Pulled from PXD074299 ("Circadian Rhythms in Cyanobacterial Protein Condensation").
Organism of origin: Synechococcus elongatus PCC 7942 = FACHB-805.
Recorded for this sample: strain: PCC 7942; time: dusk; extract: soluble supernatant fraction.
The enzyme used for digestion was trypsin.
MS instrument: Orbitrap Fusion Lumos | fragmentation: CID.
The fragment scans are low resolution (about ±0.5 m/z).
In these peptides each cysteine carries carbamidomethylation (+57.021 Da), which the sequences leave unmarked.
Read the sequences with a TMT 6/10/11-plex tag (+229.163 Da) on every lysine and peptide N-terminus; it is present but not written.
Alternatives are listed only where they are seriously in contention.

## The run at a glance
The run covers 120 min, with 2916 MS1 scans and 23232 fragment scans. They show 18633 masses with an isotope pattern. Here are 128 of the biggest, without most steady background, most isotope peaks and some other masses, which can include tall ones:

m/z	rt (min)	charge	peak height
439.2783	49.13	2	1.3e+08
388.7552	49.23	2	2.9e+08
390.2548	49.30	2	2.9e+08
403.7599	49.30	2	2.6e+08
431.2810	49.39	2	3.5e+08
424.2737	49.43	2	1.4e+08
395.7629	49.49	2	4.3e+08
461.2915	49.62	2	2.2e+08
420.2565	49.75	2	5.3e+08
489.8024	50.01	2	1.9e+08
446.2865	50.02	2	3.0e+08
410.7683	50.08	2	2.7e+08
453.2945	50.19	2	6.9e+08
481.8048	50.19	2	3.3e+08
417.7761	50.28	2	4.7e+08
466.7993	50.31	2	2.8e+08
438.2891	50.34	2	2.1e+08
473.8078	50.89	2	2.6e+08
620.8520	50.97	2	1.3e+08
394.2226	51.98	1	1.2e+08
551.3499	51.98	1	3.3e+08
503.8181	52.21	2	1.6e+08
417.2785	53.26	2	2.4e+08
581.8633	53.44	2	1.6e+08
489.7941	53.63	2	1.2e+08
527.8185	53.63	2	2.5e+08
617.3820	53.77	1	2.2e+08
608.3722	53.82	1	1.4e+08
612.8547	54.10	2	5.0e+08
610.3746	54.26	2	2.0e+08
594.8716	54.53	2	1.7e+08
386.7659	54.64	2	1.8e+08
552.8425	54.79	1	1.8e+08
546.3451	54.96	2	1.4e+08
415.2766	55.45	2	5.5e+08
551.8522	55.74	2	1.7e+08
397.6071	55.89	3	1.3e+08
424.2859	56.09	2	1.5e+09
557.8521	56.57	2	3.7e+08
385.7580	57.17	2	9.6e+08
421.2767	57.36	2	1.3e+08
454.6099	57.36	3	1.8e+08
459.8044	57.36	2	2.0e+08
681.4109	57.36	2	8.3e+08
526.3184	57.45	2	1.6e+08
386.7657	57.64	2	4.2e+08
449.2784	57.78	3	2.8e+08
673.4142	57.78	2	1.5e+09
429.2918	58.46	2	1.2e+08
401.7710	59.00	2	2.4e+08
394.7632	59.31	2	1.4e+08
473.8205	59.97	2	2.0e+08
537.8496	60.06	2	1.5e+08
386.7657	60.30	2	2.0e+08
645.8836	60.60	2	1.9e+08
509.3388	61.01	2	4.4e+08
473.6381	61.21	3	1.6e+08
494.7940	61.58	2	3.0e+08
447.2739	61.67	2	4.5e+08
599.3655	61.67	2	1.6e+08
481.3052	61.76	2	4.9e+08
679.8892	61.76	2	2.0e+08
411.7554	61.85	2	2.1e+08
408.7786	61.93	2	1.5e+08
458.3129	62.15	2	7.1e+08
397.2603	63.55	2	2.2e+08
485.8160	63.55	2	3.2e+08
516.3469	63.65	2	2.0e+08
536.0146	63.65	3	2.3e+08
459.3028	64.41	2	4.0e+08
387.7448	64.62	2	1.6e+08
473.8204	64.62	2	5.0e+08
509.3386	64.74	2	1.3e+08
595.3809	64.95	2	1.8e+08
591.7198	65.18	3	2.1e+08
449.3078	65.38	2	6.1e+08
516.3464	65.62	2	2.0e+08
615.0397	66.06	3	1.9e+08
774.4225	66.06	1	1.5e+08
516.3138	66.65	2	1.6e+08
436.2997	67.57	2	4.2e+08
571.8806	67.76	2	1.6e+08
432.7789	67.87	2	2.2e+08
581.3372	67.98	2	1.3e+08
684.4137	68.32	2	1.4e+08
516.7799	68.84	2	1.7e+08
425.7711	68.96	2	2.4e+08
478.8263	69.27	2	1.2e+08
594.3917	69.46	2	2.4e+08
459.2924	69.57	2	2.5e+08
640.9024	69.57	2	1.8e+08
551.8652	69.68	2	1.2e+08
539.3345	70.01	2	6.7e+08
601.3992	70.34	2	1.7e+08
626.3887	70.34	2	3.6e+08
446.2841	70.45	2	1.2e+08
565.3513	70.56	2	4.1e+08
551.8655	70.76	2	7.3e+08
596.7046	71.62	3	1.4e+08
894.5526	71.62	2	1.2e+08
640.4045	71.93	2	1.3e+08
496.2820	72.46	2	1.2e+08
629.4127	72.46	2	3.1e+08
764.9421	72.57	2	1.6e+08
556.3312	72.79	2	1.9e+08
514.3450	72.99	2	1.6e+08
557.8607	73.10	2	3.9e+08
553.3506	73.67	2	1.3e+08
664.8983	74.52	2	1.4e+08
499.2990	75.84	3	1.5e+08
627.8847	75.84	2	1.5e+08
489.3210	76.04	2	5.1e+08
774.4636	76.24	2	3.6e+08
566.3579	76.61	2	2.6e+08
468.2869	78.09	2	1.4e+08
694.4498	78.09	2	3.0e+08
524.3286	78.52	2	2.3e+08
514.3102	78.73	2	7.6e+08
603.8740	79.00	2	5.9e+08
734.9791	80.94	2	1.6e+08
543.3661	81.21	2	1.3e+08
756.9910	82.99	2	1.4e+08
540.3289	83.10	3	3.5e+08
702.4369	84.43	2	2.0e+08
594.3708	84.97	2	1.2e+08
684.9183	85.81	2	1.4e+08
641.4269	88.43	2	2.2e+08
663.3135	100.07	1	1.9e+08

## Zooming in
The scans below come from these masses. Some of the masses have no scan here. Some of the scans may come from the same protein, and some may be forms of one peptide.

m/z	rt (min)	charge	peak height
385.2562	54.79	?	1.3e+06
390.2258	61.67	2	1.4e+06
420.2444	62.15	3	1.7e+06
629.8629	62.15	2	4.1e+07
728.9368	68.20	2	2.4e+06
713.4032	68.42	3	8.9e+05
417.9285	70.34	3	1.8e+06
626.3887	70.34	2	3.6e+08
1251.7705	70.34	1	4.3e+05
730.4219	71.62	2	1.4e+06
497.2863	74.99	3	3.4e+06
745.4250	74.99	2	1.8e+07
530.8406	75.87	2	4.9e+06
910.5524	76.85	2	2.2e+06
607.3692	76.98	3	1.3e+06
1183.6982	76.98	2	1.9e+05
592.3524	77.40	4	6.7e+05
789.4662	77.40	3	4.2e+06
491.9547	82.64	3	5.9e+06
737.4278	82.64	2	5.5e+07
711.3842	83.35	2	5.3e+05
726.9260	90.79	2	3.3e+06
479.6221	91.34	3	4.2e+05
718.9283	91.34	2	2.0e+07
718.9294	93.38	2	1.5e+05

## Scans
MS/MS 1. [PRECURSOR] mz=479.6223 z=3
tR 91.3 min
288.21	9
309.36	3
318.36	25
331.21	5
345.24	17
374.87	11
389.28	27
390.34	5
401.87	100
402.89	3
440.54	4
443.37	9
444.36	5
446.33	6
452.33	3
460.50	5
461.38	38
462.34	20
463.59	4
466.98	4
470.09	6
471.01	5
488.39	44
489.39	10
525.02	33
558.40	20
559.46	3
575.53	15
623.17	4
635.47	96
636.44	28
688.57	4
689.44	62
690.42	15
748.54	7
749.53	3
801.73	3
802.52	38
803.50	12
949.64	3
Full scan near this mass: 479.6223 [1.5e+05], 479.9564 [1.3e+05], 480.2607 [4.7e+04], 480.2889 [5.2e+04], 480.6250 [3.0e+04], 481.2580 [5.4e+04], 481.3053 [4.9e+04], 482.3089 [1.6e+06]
Ranking: {"LSQMLFVTLR": "99%"}
Identified fragments:
288.21	9 y2
309.36	3 y5-H2O 2+
318.36	25 y5 2+
331.21	5 ?
345.24	17 b4 2+
374.87	11 y6 2+
389.28	27 y3
390.34	5 y3 isotope
401.87	100 b5 2+
402.89	3 ?
440.54	4 y7 2+
443.37	9 ?
444.36	5 ?
446.33	6 ?
452.33	3 ?
460.50	5 ?
461.38	38 ?
462.34	20 ?
463.59	4 ?
466.98	4 ?
470.09	6 ?
471.01	5 ?
488.39	44 y4
489.39	10 y4 isotope
525.02	33 b7 2+
558.40	20 b3
559.46	3 b3 isotope
575.53	15 b8 2+
623.17	4 ?
635.47	96 y5
636.44	28 y5 isotope
688.57	4 ?
689.44	62 b4
690.42	15 b4 isotope
748.54	7 y6
749.53	3 y6 isotope
801.73	3 ?
802.52	38 b5
803.50	12 b5 isotope
949.64	3 b6

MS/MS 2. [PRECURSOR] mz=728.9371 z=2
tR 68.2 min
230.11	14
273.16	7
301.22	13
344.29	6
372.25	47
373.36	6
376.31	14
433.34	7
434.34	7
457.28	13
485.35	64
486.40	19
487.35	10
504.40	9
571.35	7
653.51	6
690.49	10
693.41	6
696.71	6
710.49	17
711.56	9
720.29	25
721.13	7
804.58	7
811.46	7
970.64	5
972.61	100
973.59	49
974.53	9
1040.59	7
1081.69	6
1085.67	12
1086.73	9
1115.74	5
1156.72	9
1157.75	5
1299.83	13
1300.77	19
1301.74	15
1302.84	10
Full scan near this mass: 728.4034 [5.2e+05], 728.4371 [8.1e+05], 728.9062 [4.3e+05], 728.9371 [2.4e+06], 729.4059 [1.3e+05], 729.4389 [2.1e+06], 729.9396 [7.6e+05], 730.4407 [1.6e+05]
Ranking: {"AALPANWQK": "99%"}
Identified fragments:
230.11	14 ?
273.16	7 a1
301.22	13 b1
344.29	6 a2
372.25	47 b2
373.36	6 b2 isotope
376.31	14 y1
433.34	7 ?
434.34	7 ?
457.28	13 a3
485.35	64 b3
486.40	19 ?
487.35	10 ?
504.40	9 y2
571.35	7 ?
653.51	6 b5
690.49	10 y3
693.41	6 ?
696.71	6 ?
710.49	17 ?
711.56	9 ?
720.29	25 prec-H2O 2+
721.13	7 ?
804.58	7 y4
811.46	7 ?
970.64	5 ?
972.61	100 y6
973.59	49 y6 isotope
974.53	9 ?
1040.59	7 ?
1081.69	6 b8
1085.67	12 y7
1086.73	9 y7 isotope
1115.74	5 ?
1156.72	9 y8
1157.75	5 y8 isotope
1299.83	13 ?
1300.77	19 ?
1301.74	15 ?
1302.84	10 ?

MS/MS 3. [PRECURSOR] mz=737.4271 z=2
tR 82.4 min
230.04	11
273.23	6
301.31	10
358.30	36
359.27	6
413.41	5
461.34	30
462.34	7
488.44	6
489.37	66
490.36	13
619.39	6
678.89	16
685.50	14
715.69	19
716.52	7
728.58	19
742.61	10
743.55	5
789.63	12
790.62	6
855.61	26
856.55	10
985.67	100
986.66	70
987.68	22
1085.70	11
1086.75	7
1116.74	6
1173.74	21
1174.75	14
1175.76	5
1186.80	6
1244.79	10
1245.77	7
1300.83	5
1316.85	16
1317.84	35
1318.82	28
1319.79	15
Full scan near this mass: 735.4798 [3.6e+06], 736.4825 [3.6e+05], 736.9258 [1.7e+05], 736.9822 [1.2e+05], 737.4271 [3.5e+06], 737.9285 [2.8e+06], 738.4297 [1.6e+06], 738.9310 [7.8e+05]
Ranking: {"AGMPVGLMVTLR": "99%"}
Identified fragments:
230.04	11 ?
273.23	6 a1
301.31	10 b1
358.30	36 b2
359.27	6 b2 isotope
413.41	5 ?
461.34	30 a3
462.34	7 ?
488.44	6 y4
489.37	66 b3
490.36	13 b3 isotope
619.39	6 y5
678.89	16 ?
685.50	14 b5
715.69	19 ?
716.52	7 ?
728.58	19 prec-H2O 2+
742.61	10 b6
743.55	5 b6 isotope
789.63	12 y7
790.62	6 y7 isotope
855.61	26 b7
856.55	10 b7 isotope
985.67	100 y9
986.66	70 ?
987.68	22 ?
1085.70	11 b9
1086.75	7 b9 isotope
1116.74	6 y10
1173.74	21 y11
1174.75	14 y11 isotope
1175.76	5 ?
1186.80	6 b10
1244.79	10 ?
1245.77	7 ?
1300.83	5 ?
1316.85	16 ?
1317.84	35 ?
1318.82	28 ?
1319.79	15 ?

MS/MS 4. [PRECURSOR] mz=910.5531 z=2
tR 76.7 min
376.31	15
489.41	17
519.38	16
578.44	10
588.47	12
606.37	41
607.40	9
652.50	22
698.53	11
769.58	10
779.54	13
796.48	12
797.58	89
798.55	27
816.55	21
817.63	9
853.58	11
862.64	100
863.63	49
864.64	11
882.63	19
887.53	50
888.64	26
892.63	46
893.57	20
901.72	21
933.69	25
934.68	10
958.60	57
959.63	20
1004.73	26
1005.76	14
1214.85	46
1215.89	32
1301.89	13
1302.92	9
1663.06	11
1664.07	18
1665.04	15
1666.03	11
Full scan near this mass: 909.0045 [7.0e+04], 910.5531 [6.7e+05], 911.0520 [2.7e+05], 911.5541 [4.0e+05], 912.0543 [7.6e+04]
Ranking: {"TSTSPIAAPLYLK": "99%"}
Identified fragments:
376.31	15 y1
489.41	17 y2
519.38	16 b3
578.44	10 a4
588.47	12 b4-H2O
606.37	41 b4
607.40	9 b4 isotope
652.50	22 y3
698.53	11 ?
769.58	10 ?
779.54	13 ?
796.48	12 ?
797.58	89 ?
798.55	27 ?
816.55	21 b6
817.63	9 b6 isotope
853.58	11 ?
862.64	100 y5
863.63	49 y5 isotope
864.64	11 ?
882.63	19 ?
887.53	50 b7
888.64	26 b7 isotope
892.63	46 ?
893.57	20 ?
901.72	21 prec-H2O 2+
933.69	25 y6
934.68	10 y6 isotope
958.60	57 b8
959.63	20 b8 isotope
1004.73	26 y7
1005.76	14 y7 isotope
1214.85	46 y9
1215.89	32 y9 isotope
1301.89	13 y10
1302.92	9 y10 isotope
1663.06	11 ?
1664.07	18 ?
1665.04	15 ?
1666.03	11 ?

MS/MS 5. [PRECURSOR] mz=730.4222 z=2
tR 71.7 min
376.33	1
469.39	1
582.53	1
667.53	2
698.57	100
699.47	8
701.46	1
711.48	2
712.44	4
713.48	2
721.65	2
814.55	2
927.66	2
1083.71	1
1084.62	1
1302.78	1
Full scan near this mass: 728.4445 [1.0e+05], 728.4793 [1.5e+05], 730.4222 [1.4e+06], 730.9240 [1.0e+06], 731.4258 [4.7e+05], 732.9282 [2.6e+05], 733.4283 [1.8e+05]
Ranking: {"M(+15.99)GVLFYQK": "90%"}
Identified fragments:
376.33	1 y1
469.39	1 ?
582.53	1 ?
667.53	2 y3
698.57	100 ?
699.47	8 ?
701.46	1 ?
711.48	2 ?
712.44	4 ?
713.48	2 ?
721.65	2 ?
814.55	2 ?
927.66	2 ?
1083.71	1 ?
1084.62	1 b7
1302.78	1 ?

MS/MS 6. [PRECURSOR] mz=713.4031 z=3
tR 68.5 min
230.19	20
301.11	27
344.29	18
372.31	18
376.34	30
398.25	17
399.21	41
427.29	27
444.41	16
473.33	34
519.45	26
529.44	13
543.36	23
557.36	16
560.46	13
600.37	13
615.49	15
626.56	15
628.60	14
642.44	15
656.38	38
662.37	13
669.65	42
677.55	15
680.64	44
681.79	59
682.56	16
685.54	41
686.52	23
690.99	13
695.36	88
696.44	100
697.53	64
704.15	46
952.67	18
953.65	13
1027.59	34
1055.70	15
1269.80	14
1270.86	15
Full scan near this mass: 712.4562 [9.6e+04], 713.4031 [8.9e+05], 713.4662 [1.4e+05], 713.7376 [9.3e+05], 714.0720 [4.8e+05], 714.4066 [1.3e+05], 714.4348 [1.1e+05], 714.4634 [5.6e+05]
Ranking: no confident match

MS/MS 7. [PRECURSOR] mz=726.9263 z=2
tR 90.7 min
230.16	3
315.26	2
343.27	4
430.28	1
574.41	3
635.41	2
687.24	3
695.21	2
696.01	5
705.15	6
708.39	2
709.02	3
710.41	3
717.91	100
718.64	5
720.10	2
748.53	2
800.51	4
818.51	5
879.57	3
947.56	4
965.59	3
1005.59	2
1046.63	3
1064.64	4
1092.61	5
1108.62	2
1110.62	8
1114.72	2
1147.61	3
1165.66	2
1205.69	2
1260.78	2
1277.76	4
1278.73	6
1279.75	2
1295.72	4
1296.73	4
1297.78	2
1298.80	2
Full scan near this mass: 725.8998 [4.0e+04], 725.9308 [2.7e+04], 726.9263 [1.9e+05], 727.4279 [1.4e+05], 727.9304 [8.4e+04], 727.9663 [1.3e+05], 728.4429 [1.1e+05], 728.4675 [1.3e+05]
Compared with scan 1, this peptide measures about 15.99 Da heavier. The peaks in common include scan 1's y5 and y6. Shifted by that mass: that scan's b5 to 818.51, b6 to 965.59.
Ranking: {"LSQM(+15.99)LFVTLR": "99%"}
Identified fragments:
230.16	3 ?
315.26	2 a1
343.27	4 b1
430.28	1 b2
574.41	3 ?
635.41	2 y5
687.24	3 ?
695.21	2 ?
696.01	5 ?
705.15	6 ?
708.39	2 ?
709.02	3 ?
710.41	3 ?
717.91	100 prec-H2O 2+
718.64	5 ?
720.10	2 ?
748.53	2 y6
800.51	4 b5-H2O
818.51	5 b5
879.57	3 ?
947.56	4 b6-H2O
965.59	3 b6
1005.59	2 y8-H2O
1046.63	3 b7-H2O
1064.64	4 b7
1092.61	5 y9-H2O
1108.62	2 ?
1110.62	8 y9
1114.72	2 ?
1147.61	3 b8-H2O
1165.66	2 b8
1205.69	2 ?
1260.78	2 b9-H2O
1277.76	4 ?
1278.73	6 b9
1279.75	2 b9 isotope
1295.72	4 ?
1296.73	4 ?
1297.78	2 ?
1298.80	2 ?

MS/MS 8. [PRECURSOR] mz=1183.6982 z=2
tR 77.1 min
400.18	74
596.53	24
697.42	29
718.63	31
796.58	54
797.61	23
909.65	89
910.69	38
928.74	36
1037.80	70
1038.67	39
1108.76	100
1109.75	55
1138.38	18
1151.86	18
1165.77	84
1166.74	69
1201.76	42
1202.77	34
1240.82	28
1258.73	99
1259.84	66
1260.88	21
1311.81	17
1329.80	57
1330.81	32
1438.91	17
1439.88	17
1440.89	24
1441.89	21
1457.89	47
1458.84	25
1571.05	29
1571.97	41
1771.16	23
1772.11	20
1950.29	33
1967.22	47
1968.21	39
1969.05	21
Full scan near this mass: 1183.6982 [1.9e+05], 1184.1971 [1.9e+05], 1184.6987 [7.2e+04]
Ranking: {"AVPVTVIQAGP(+15.99)CPITQIK": "90%"}
Identified fragments:
400.18	74 b2
596.53	24 b4
697.42	29 b5
718.63	31 y4
796.58	54 b6
797.61	23 b6 isotope
909.65	89 b7
910.69	38 b7 isotope
928.74	36 y6
1037.80	70 b8
1038.67	39 b8 isotope
1108.76	100 b9
1109.75	55 b9 isotope
1138.38	18 ?
1151.86	18 ?
1165.77	84 b10
1166.74	69 b10 isotope
1201.76	42 y8
1202.77	34 y8 isotope
1240.82	28 y9-H2O
1258.73	99 y9
1259.84	66 y9 isotope
1260.88	21 ?
1311.81	17 y10-H2O
1329.80	57 y10
1330.81	32 y10 isotope
1438.91	17 b12
1439.88	17 ?
1440.89	24 y11-NH3
1441.89	21 y11-NH3 isotope
1457.89	47 y11
1458.84	25 y11 isotope
1571.05	29 y12
1571.97	41 ?
1771.16	23 y14
1772.11	20 y14 isotope
1950.29	33 ?
1967.22	47 y16
1968.21	39 y16 isotope
1969.05	21 ?

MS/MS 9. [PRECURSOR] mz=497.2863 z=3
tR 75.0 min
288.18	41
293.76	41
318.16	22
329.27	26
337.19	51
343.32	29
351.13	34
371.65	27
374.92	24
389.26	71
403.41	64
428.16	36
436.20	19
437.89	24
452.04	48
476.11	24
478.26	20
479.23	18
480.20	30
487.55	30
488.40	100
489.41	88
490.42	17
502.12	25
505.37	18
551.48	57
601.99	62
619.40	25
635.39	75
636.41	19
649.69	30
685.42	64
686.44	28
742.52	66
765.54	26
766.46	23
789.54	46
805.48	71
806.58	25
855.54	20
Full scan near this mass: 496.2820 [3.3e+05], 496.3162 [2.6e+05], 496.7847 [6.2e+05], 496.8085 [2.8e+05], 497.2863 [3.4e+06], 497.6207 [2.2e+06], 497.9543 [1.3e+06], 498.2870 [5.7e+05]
Against scan 3, this peptide measures about 16.00 Da heavier. The peaks in common include scan 3's b5, b6, b7 and y4. Moved by the same mass: that scan's y5 to 635.39, y7 to 805.48.
Ranking: {"AGMPVGLM(+15.99)VTLR": "99%"}
Identified fragments:
288.18	41 y2
293.76	41 ?
318.16	22 ?
329.27	26 ?
337.19	51 ?
343.32	29 ?
351.13	34 ?
371.65	27 b6 2+
374.92	24 y6 2+
389.26	71 y3
403.41	64 y7 2+
428.16	36 b7 2+
436.20	19 ?
437.89	24 ?
452.04	48 ?
476.11	24 ?
478.26	20 ?
479.23	18 ?
480.20	30 ?
487.55	30 ?
488.40	100 y4
489.41	88 ?
490.42	17 ?
502.12	25 b8 2+
505.37	18 ?
551.48	57 b9 2+
601.99	62 b10 2+
619.40	25 ?
635.39	75 y5
636.41	19 y5 isotope
649.69	30 ?
685.42	64 b5
686.44	28 b5 isotope
742.52	66 b6
765.54	26 ?
766.46	23 ?
789.54	46 ?
805.48	71 y7
806.58	25 y7 isotope
855.54	20 b7

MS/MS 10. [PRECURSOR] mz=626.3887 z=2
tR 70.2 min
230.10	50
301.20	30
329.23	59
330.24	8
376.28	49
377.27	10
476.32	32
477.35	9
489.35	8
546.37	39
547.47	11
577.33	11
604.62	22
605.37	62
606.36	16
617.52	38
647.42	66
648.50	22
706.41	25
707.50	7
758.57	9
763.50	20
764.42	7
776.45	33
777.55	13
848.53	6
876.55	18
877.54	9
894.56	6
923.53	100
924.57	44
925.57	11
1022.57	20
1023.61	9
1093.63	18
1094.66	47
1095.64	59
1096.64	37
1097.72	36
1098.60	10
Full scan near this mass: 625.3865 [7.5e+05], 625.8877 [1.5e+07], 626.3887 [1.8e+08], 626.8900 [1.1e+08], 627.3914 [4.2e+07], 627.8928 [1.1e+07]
Ranking: {"VFETGIK": "99%"}
Identified fragments:
230.10	50 ?
301.20	30 a1
329.23	59 b1
330.24	8 ?
376.28	49 y1
377.27	10 y1 isotope
476.32	32 b2
477.35	9 b2 isotope
489.35	8 y2
546.37	39 y3
547.47	11 y3 isotope
577.33	11 a3
604.62	22 ?
605.37	62 b3
606.36	16 b3 isotope
617.52	38 prec-H2O 2+
647.42	66 y4
648.50	22 y4 isotope
706.41	25 b4
707.50	7 b4 isotope
758.57	9 ?
763.50	20 b5
764.42	7 b5 isotope
776.45	33 y5
777.55	13 y5 isotope
848.53	6 a6
876.55	18 b6
877.54	9 b6 isotope
894.56	6 ?
923.53	100 y6
924.57	44 y6 isotope
925.57	11 ?
1022.57	20 ?
1023.61	9 ?
1093.63	18 ?
1094.66	47 ?
1095.64	59 ?
1096.64	37 ?
1097.72	36 ?
1098.60	10 ?

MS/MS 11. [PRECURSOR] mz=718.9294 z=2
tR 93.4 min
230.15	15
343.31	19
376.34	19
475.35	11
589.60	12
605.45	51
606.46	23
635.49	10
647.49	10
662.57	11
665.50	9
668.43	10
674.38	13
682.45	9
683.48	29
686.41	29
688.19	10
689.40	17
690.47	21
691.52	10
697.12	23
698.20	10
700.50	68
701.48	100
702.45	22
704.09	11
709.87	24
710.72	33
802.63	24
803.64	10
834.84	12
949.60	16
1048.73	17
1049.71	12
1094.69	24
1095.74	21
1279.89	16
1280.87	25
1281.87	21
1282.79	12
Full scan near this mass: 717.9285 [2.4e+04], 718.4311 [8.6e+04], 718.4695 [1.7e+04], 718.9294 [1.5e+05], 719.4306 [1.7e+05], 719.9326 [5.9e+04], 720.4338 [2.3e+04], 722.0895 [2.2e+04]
The same neutral mass as scan 1, at another charge, but 2 min later. Shared peaks include scan 1's b4, b5, b6 and y5.
Ranking: {"LSQMLFVTLR": "99%"}
Identified fragments:
230.15	15 ?
343.31	19 b1
376.34	19 ?
475.35	11 ?
589.60	12 ?
605.45	51 ?
606.46	23 ?
635.49	10 y5
647.49	10 ?
662.57	11 ?
665.50	9 ?
668.43	10 ?
674.38	13 ?
682.45	9 ?
683.48	29 ?
686.41	29 ?
688.19	10 ?
689.40	17 b4
690.47	21 ?
691.52	10 ?
697.12	23 ?
698.20	10 ?
700.50	68 ?
701.48	100 ?
702.45	22 ?
704.09	11 ?
709.87	24 prec-H2O 2+
710.72	33 ?
802.63	24 b5
803.64	10 b5 isotope
834.84	12 ?
949.60	16 b6
1048.73	17 b7
1049.71	12 b7 isotope
1094.69	24 y9
1095.74	21 y9 isotope
1279.89	16 ?
1280.87	25 ?
1281.87	21 ?
1282.79	12 ?

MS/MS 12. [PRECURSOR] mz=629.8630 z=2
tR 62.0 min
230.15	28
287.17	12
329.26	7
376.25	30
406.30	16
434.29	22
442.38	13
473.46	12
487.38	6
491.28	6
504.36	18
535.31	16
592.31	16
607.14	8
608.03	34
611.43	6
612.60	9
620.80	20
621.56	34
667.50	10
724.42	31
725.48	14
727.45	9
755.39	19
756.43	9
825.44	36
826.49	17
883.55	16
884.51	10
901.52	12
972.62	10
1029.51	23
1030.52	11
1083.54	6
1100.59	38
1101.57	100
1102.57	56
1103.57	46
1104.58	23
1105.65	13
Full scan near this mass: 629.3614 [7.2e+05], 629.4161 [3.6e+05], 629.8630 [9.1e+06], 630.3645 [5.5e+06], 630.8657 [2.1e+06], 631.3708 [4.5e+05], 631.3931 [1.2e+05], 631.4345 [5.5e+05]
Ranking: {"GFTGYQK": "99%"}
Identified fragments:
230.15	28 ?
287.17	12 b1
329.26	7 ?
376.25	30 y1
406.30	16 a2
434.29	22 b2
442.38	13 ?
473.46	12 ?
487.38	6 y2-NH3
491.28	6 ?
504.36	18 y2
535.31	16 b3
592.31	16 b4
607.14	8 ?
608.03	34 ?
611.43	6 ?
612.60	9 ?
620.80	20 prec-H2O 2+
621.56	34 ?
667.50	10 y3
724.42	31 y4
725.48	14 y4 isotope
727.45	9 a5
755.39	19 b5
756.43	9 b5 isotope
825.44	36 y5
826.49	17 y5 isotope
883.55	16 b6
884.51	10 b6 isotope
901.52	12 ?
972.62	10 y6
1029.51	23 ?
1030.52	11 ?
1083.54	6 ?
1100.59	38 ?
1101.57	100 ?
1102.57	56 ?
1103.57	46 ?
1104.58	23 ?
1105.65	13 ?

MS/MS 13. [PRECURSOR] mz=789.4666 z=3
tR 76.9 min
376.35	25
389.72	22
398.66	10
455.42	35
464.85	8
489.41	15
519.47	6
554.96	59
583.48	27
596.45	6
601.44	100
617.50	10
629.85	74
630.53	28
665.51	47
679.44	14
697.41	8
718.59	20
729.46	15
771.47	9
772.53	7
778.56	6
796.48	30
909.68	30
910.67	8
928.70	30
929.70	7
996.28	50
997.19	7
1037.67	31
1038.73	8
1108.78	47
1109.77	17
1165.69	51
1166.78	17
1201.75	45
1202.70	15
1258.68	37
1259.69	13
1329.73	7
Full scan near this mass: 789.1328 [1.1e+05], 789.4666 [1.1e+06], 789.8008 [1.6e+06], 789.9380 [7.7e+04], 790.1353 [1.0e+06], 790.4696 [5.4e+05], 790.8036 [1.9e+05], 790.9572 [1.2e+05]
The same neutral mass as scan 8, in a different charge state and at about the same time. Recurring here: that scan's b8, b9, b10, y4, y6, y8, y9 and y10.
Ranking: {"AVPVTVIQAGP(+15.99)CPITQIK": "90%"}
Identified fragments:
376.35	25 y1
389.72	22 ?
398.66	10 ?
455.42	35 b7 2+
464.85	8 y6 2+
489.41	15 y2
519.47	6 b8 2+
554.96	59 b9 2+
583.48	27 b10 2+
596.45	6 b4
601.44	100 y8 2+
617.50	10 y3
629.85	74 y9 2+
630.53	28 ?
665.51	47 y10 2+
679.44	14 b5-H2O
697.41	8 b5
718.59	20 y4
729.46	15 y11 2+
771.47	9 ?
772.53	7 ?
778.56	6 b6-H2O
796.48	30 b6
909.68	30 b7
910.67	8 ?
928.70	30 y6
929.70	7 y6 isotope
996.28	50 b17 2+
997.19	7 ?
1037.67	31 b8
1038.73	8 b8 isotope
1108.78	47 b9
1109.77	17 b9 isotope
1165.69	51 b10
1166.78	17 b10 isotope
1201.75	45 y8
1202.70	15 y8 isotope
1258.68	37 y9
1259.69	13 y9 isotope
1329.73	7 y10

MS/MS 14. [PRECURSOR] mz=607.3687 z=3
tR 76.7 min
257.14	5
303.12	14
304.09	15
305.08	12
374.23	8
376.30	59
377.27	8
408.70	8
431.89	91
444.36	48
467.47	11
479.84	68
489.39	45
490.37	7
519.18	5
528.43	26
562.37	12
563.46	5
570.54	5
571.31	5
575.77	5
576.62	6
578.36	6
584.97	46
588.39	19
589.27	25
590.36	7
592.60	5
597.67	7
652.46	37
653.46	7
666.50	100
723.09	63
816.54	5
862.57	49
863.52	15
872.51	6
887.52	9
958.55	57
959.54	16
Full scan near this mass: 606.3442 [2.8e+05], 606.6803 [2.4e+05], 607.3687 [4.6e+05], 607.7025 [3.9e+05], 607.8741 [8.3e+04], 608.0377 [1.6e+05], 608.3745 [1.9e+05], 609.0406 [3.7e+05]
The same neutral mass as scan 4, in a different charge state and at about the same time. Shared peaks include scan 4's b6, b7, b8, y1, y2, y3 and y5.
Ranking: {"TSTSPIAAPLYLK": "99%"}
Identified fragments:
257.14	5 ?
303.12	14 ?
304.09	15 ?
305.08	12 ?
374.23	8 ?
376.30	59 y1
377.27	8 y1 isotope
408.70	8 b6 2+
431.89	91 y5 2+
444.36	48 b7 2+
467.47	11 y6 2+
479.84	68 b8 2+
489.39	45 y2
490.37	7 y2 isotope
519.18	5 ?
528.43	26 b9 2+
562.37	12 ?
563.46	5 ?
570.54	5 ?
571.31	5 ?
575.77	5 b10-H2O 2+
576.62	6 ?
578.36	6 a4
584.97	46 b10 2+
588.39	19 b4-H2O
589.27	25 b4-NH3
590.36	7 b4-NH3 isotope
592.60	5 ?
597.67	7 ?
652.46	37 y3
653.46	7 y3 isotope
666.50	100 b11 2+
723.09	63 b12 2+
816.54	5 b6
862.57	49 y5
863.52	15 y5 isotope
872.51	6 ?
887.52	9 b7
958.55	57 b8
959.54	16 b8 isotope

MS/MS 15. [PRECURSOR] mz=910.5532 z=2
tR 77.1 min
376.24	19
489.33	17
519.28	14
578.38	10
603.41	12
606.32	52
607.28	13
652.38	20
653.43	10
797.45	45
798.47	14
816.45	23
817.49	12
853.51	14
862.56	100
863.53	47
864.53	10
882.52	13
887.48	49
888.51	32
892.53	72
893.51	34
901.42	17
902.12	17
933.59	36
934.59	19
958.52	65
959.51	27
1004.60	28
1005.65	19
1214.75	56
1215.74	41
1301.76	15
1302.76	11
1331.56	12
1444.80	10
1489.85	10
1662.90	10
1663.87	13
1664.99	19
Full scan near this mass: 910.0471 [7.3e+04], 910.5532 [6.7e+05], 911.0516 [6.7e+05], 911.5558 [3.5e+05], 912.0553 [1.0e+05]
The same precursor as scan 4 and at about the same time. Shared peaks include scan 4's y1, y2, y3, y5, y6, y7, y9 and y10.
Ranking: {"TSTSPIAAPLYLK": "99%"}
Identified fragments:
376.24	19 y1
489.33	17 y2
519.28	14 b3
578.38	10 a4
603.41	12 ?
606.32	52 b4
607.28	13 b4 isotope
652.38	20 y3
653.43	10 y3 isotope
797.45	45 ?
798.47	14 ?
816.45	23 b6
817.49	12 b6 isotope
853.51	14 ?
862.56	100 y5
863.53	47 y5 isotope
864.53	10 ?
882.52	13 ?
887.48	49 b7
888.51	32 b7 isotope
892.53	72 ?
893.51	34 ?
901.42	17 prec-H2O 2+
902.12	17 ?
933.59	36 y6
934.59	19 y6 isotope
958.52	65 b8
959.51	27 b8 isotope
1004.60	28 y7
1005.65	19 y7 isotope
1214.75	56 y9
1215.74	41 y9 isotope
1301.76	15 y10
1302.76	11 y10 isotope
1331.56	12 ?
1444.80	10 b12
1489.85	10 y12
1662.90	10 ?
1663.87	13 ?
1664.99	19 ?

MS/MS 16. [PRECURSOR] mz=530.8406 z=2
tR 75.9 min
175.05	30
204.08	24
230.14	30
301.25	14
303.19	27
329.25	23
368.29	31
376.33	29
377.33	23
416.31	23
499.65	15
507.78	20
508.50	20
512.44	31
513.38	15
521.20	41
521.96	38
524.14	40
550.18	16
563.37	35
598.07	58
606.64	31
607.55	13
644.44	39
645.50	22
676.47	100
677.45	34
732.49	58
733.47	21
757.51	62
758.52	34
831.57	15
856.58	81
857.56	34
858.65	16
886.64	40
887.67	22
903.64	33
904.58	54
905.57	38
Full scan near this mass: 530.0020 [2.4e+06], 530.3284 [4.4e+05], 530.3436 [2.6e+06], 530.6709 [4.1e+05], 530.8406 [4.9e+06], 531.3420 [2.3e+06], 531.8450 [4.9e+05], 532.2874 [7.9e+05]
Ranking: {"VSFIPIR": "99%"}
Identified fragments:
175.05	30 y1
204.08	24 ?
230.14	30 ?
301.25	14 a1
303.19	27 ?
329.25	23 b1
368.29	31 ?
376.33	29 ?
377.33	23 ?
416.31	23 b2
499.65	15 ?
507.78	20 ?
508.50	20 ?
512.44	31 ?
513.38	15 ?
521.20	41 ?
521.96	38 ?
524.14	40 ?
550.18	16 ?
563.37	35 b3
598.07	58 ?
606.64	31 ?
607.55	13 ?
644.44	39 ?
645.50	22 y5
676.47	100 b4
677.45	34 b4 isotope
732.49	58 y6
733.47	21 y6 isotope
757.51	62 ?
758.52	34 ?
831.57	15 ?
856.58	81 ?
857.56	34 ?
858.65	16 ?
886.64	40 b6
887.67	22 b6 isotope
903.64	33 ?
904.58	54 ?
905.57	38 ?

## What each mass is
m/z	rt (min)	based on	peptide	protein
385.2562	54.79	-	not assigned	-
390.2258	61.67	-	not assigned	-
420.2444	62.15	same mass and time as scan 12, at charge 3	GFTGYQK	rplC
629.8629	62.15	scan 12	GFTGYQK	rplC
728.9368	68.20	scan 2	AALPANWQK	Cytidyltransferase-related (Q31RT2)
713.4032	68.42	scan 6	not assigned	-
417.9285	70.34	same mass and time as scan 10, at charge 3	VFETGIK	atpD
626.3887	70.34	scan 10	VFETGIK	atpD
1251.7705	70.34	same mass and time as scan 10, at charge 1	VFETGIK	atpD
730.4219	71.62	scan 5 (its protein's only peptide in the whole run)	M(+15.99)GVLFYQK	Probable glycosyl transferase (Q31LF8) (rests on one peptide)
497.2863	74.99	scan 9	AGMPVGLM(+15.99)VTLR	rplE
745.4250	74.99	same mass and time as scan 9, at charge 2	AGMPVGLM(+15.99)VTLR	rplE
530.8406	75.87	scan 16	VSFIPIR	Cytidyltransferase-related (Q31RT2)
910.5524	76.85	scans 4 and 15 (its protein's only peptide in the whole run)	TSTSPIAAPLYLK	minC (rests on one peptide)
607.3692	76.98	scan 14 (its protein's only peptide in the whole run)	TSTSPIAAPLYLK	minC (rests on one peptide)
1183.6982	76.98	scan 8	AVPVTVIQAGP(+15.99)CPITQIK	rplC
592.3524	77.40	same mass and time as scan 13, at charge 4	AVPVTVIQAGP(+15.99)CPITQIK	rplC
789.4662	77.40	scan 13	AVPVTVIQAGP(+15.99)CPITQIK	rplC
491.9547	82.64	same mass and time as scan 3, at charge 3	AGMPVGLMVTLR	rplE
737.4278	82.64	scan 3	AGMPVGLMVTLR	rplE
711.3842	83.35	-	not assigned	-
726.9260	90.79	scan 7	LSQM(+15.99)LFVTLR	proS
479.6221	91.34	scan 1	LSQMLFVTLR	proS
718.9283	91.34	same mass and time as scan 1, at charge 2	LSQMLFVTLR	proS
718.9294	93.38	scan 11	LSQMLFVTLR	proS

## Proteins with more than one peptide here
- Scans 2 and 16: 2 peptides of Cytidyltransferase-related (Synpcc7942_0205, Q31RT2). These scans cover residues 61-69 and 71-77 of its 338 residues.
- Scans 8, 12 and 13: 2 peptides of Large ribosomal subunit protein uL3 (rplC, Q31L07). These scans cover residues 22-39 and 118-124 of its 213 residues.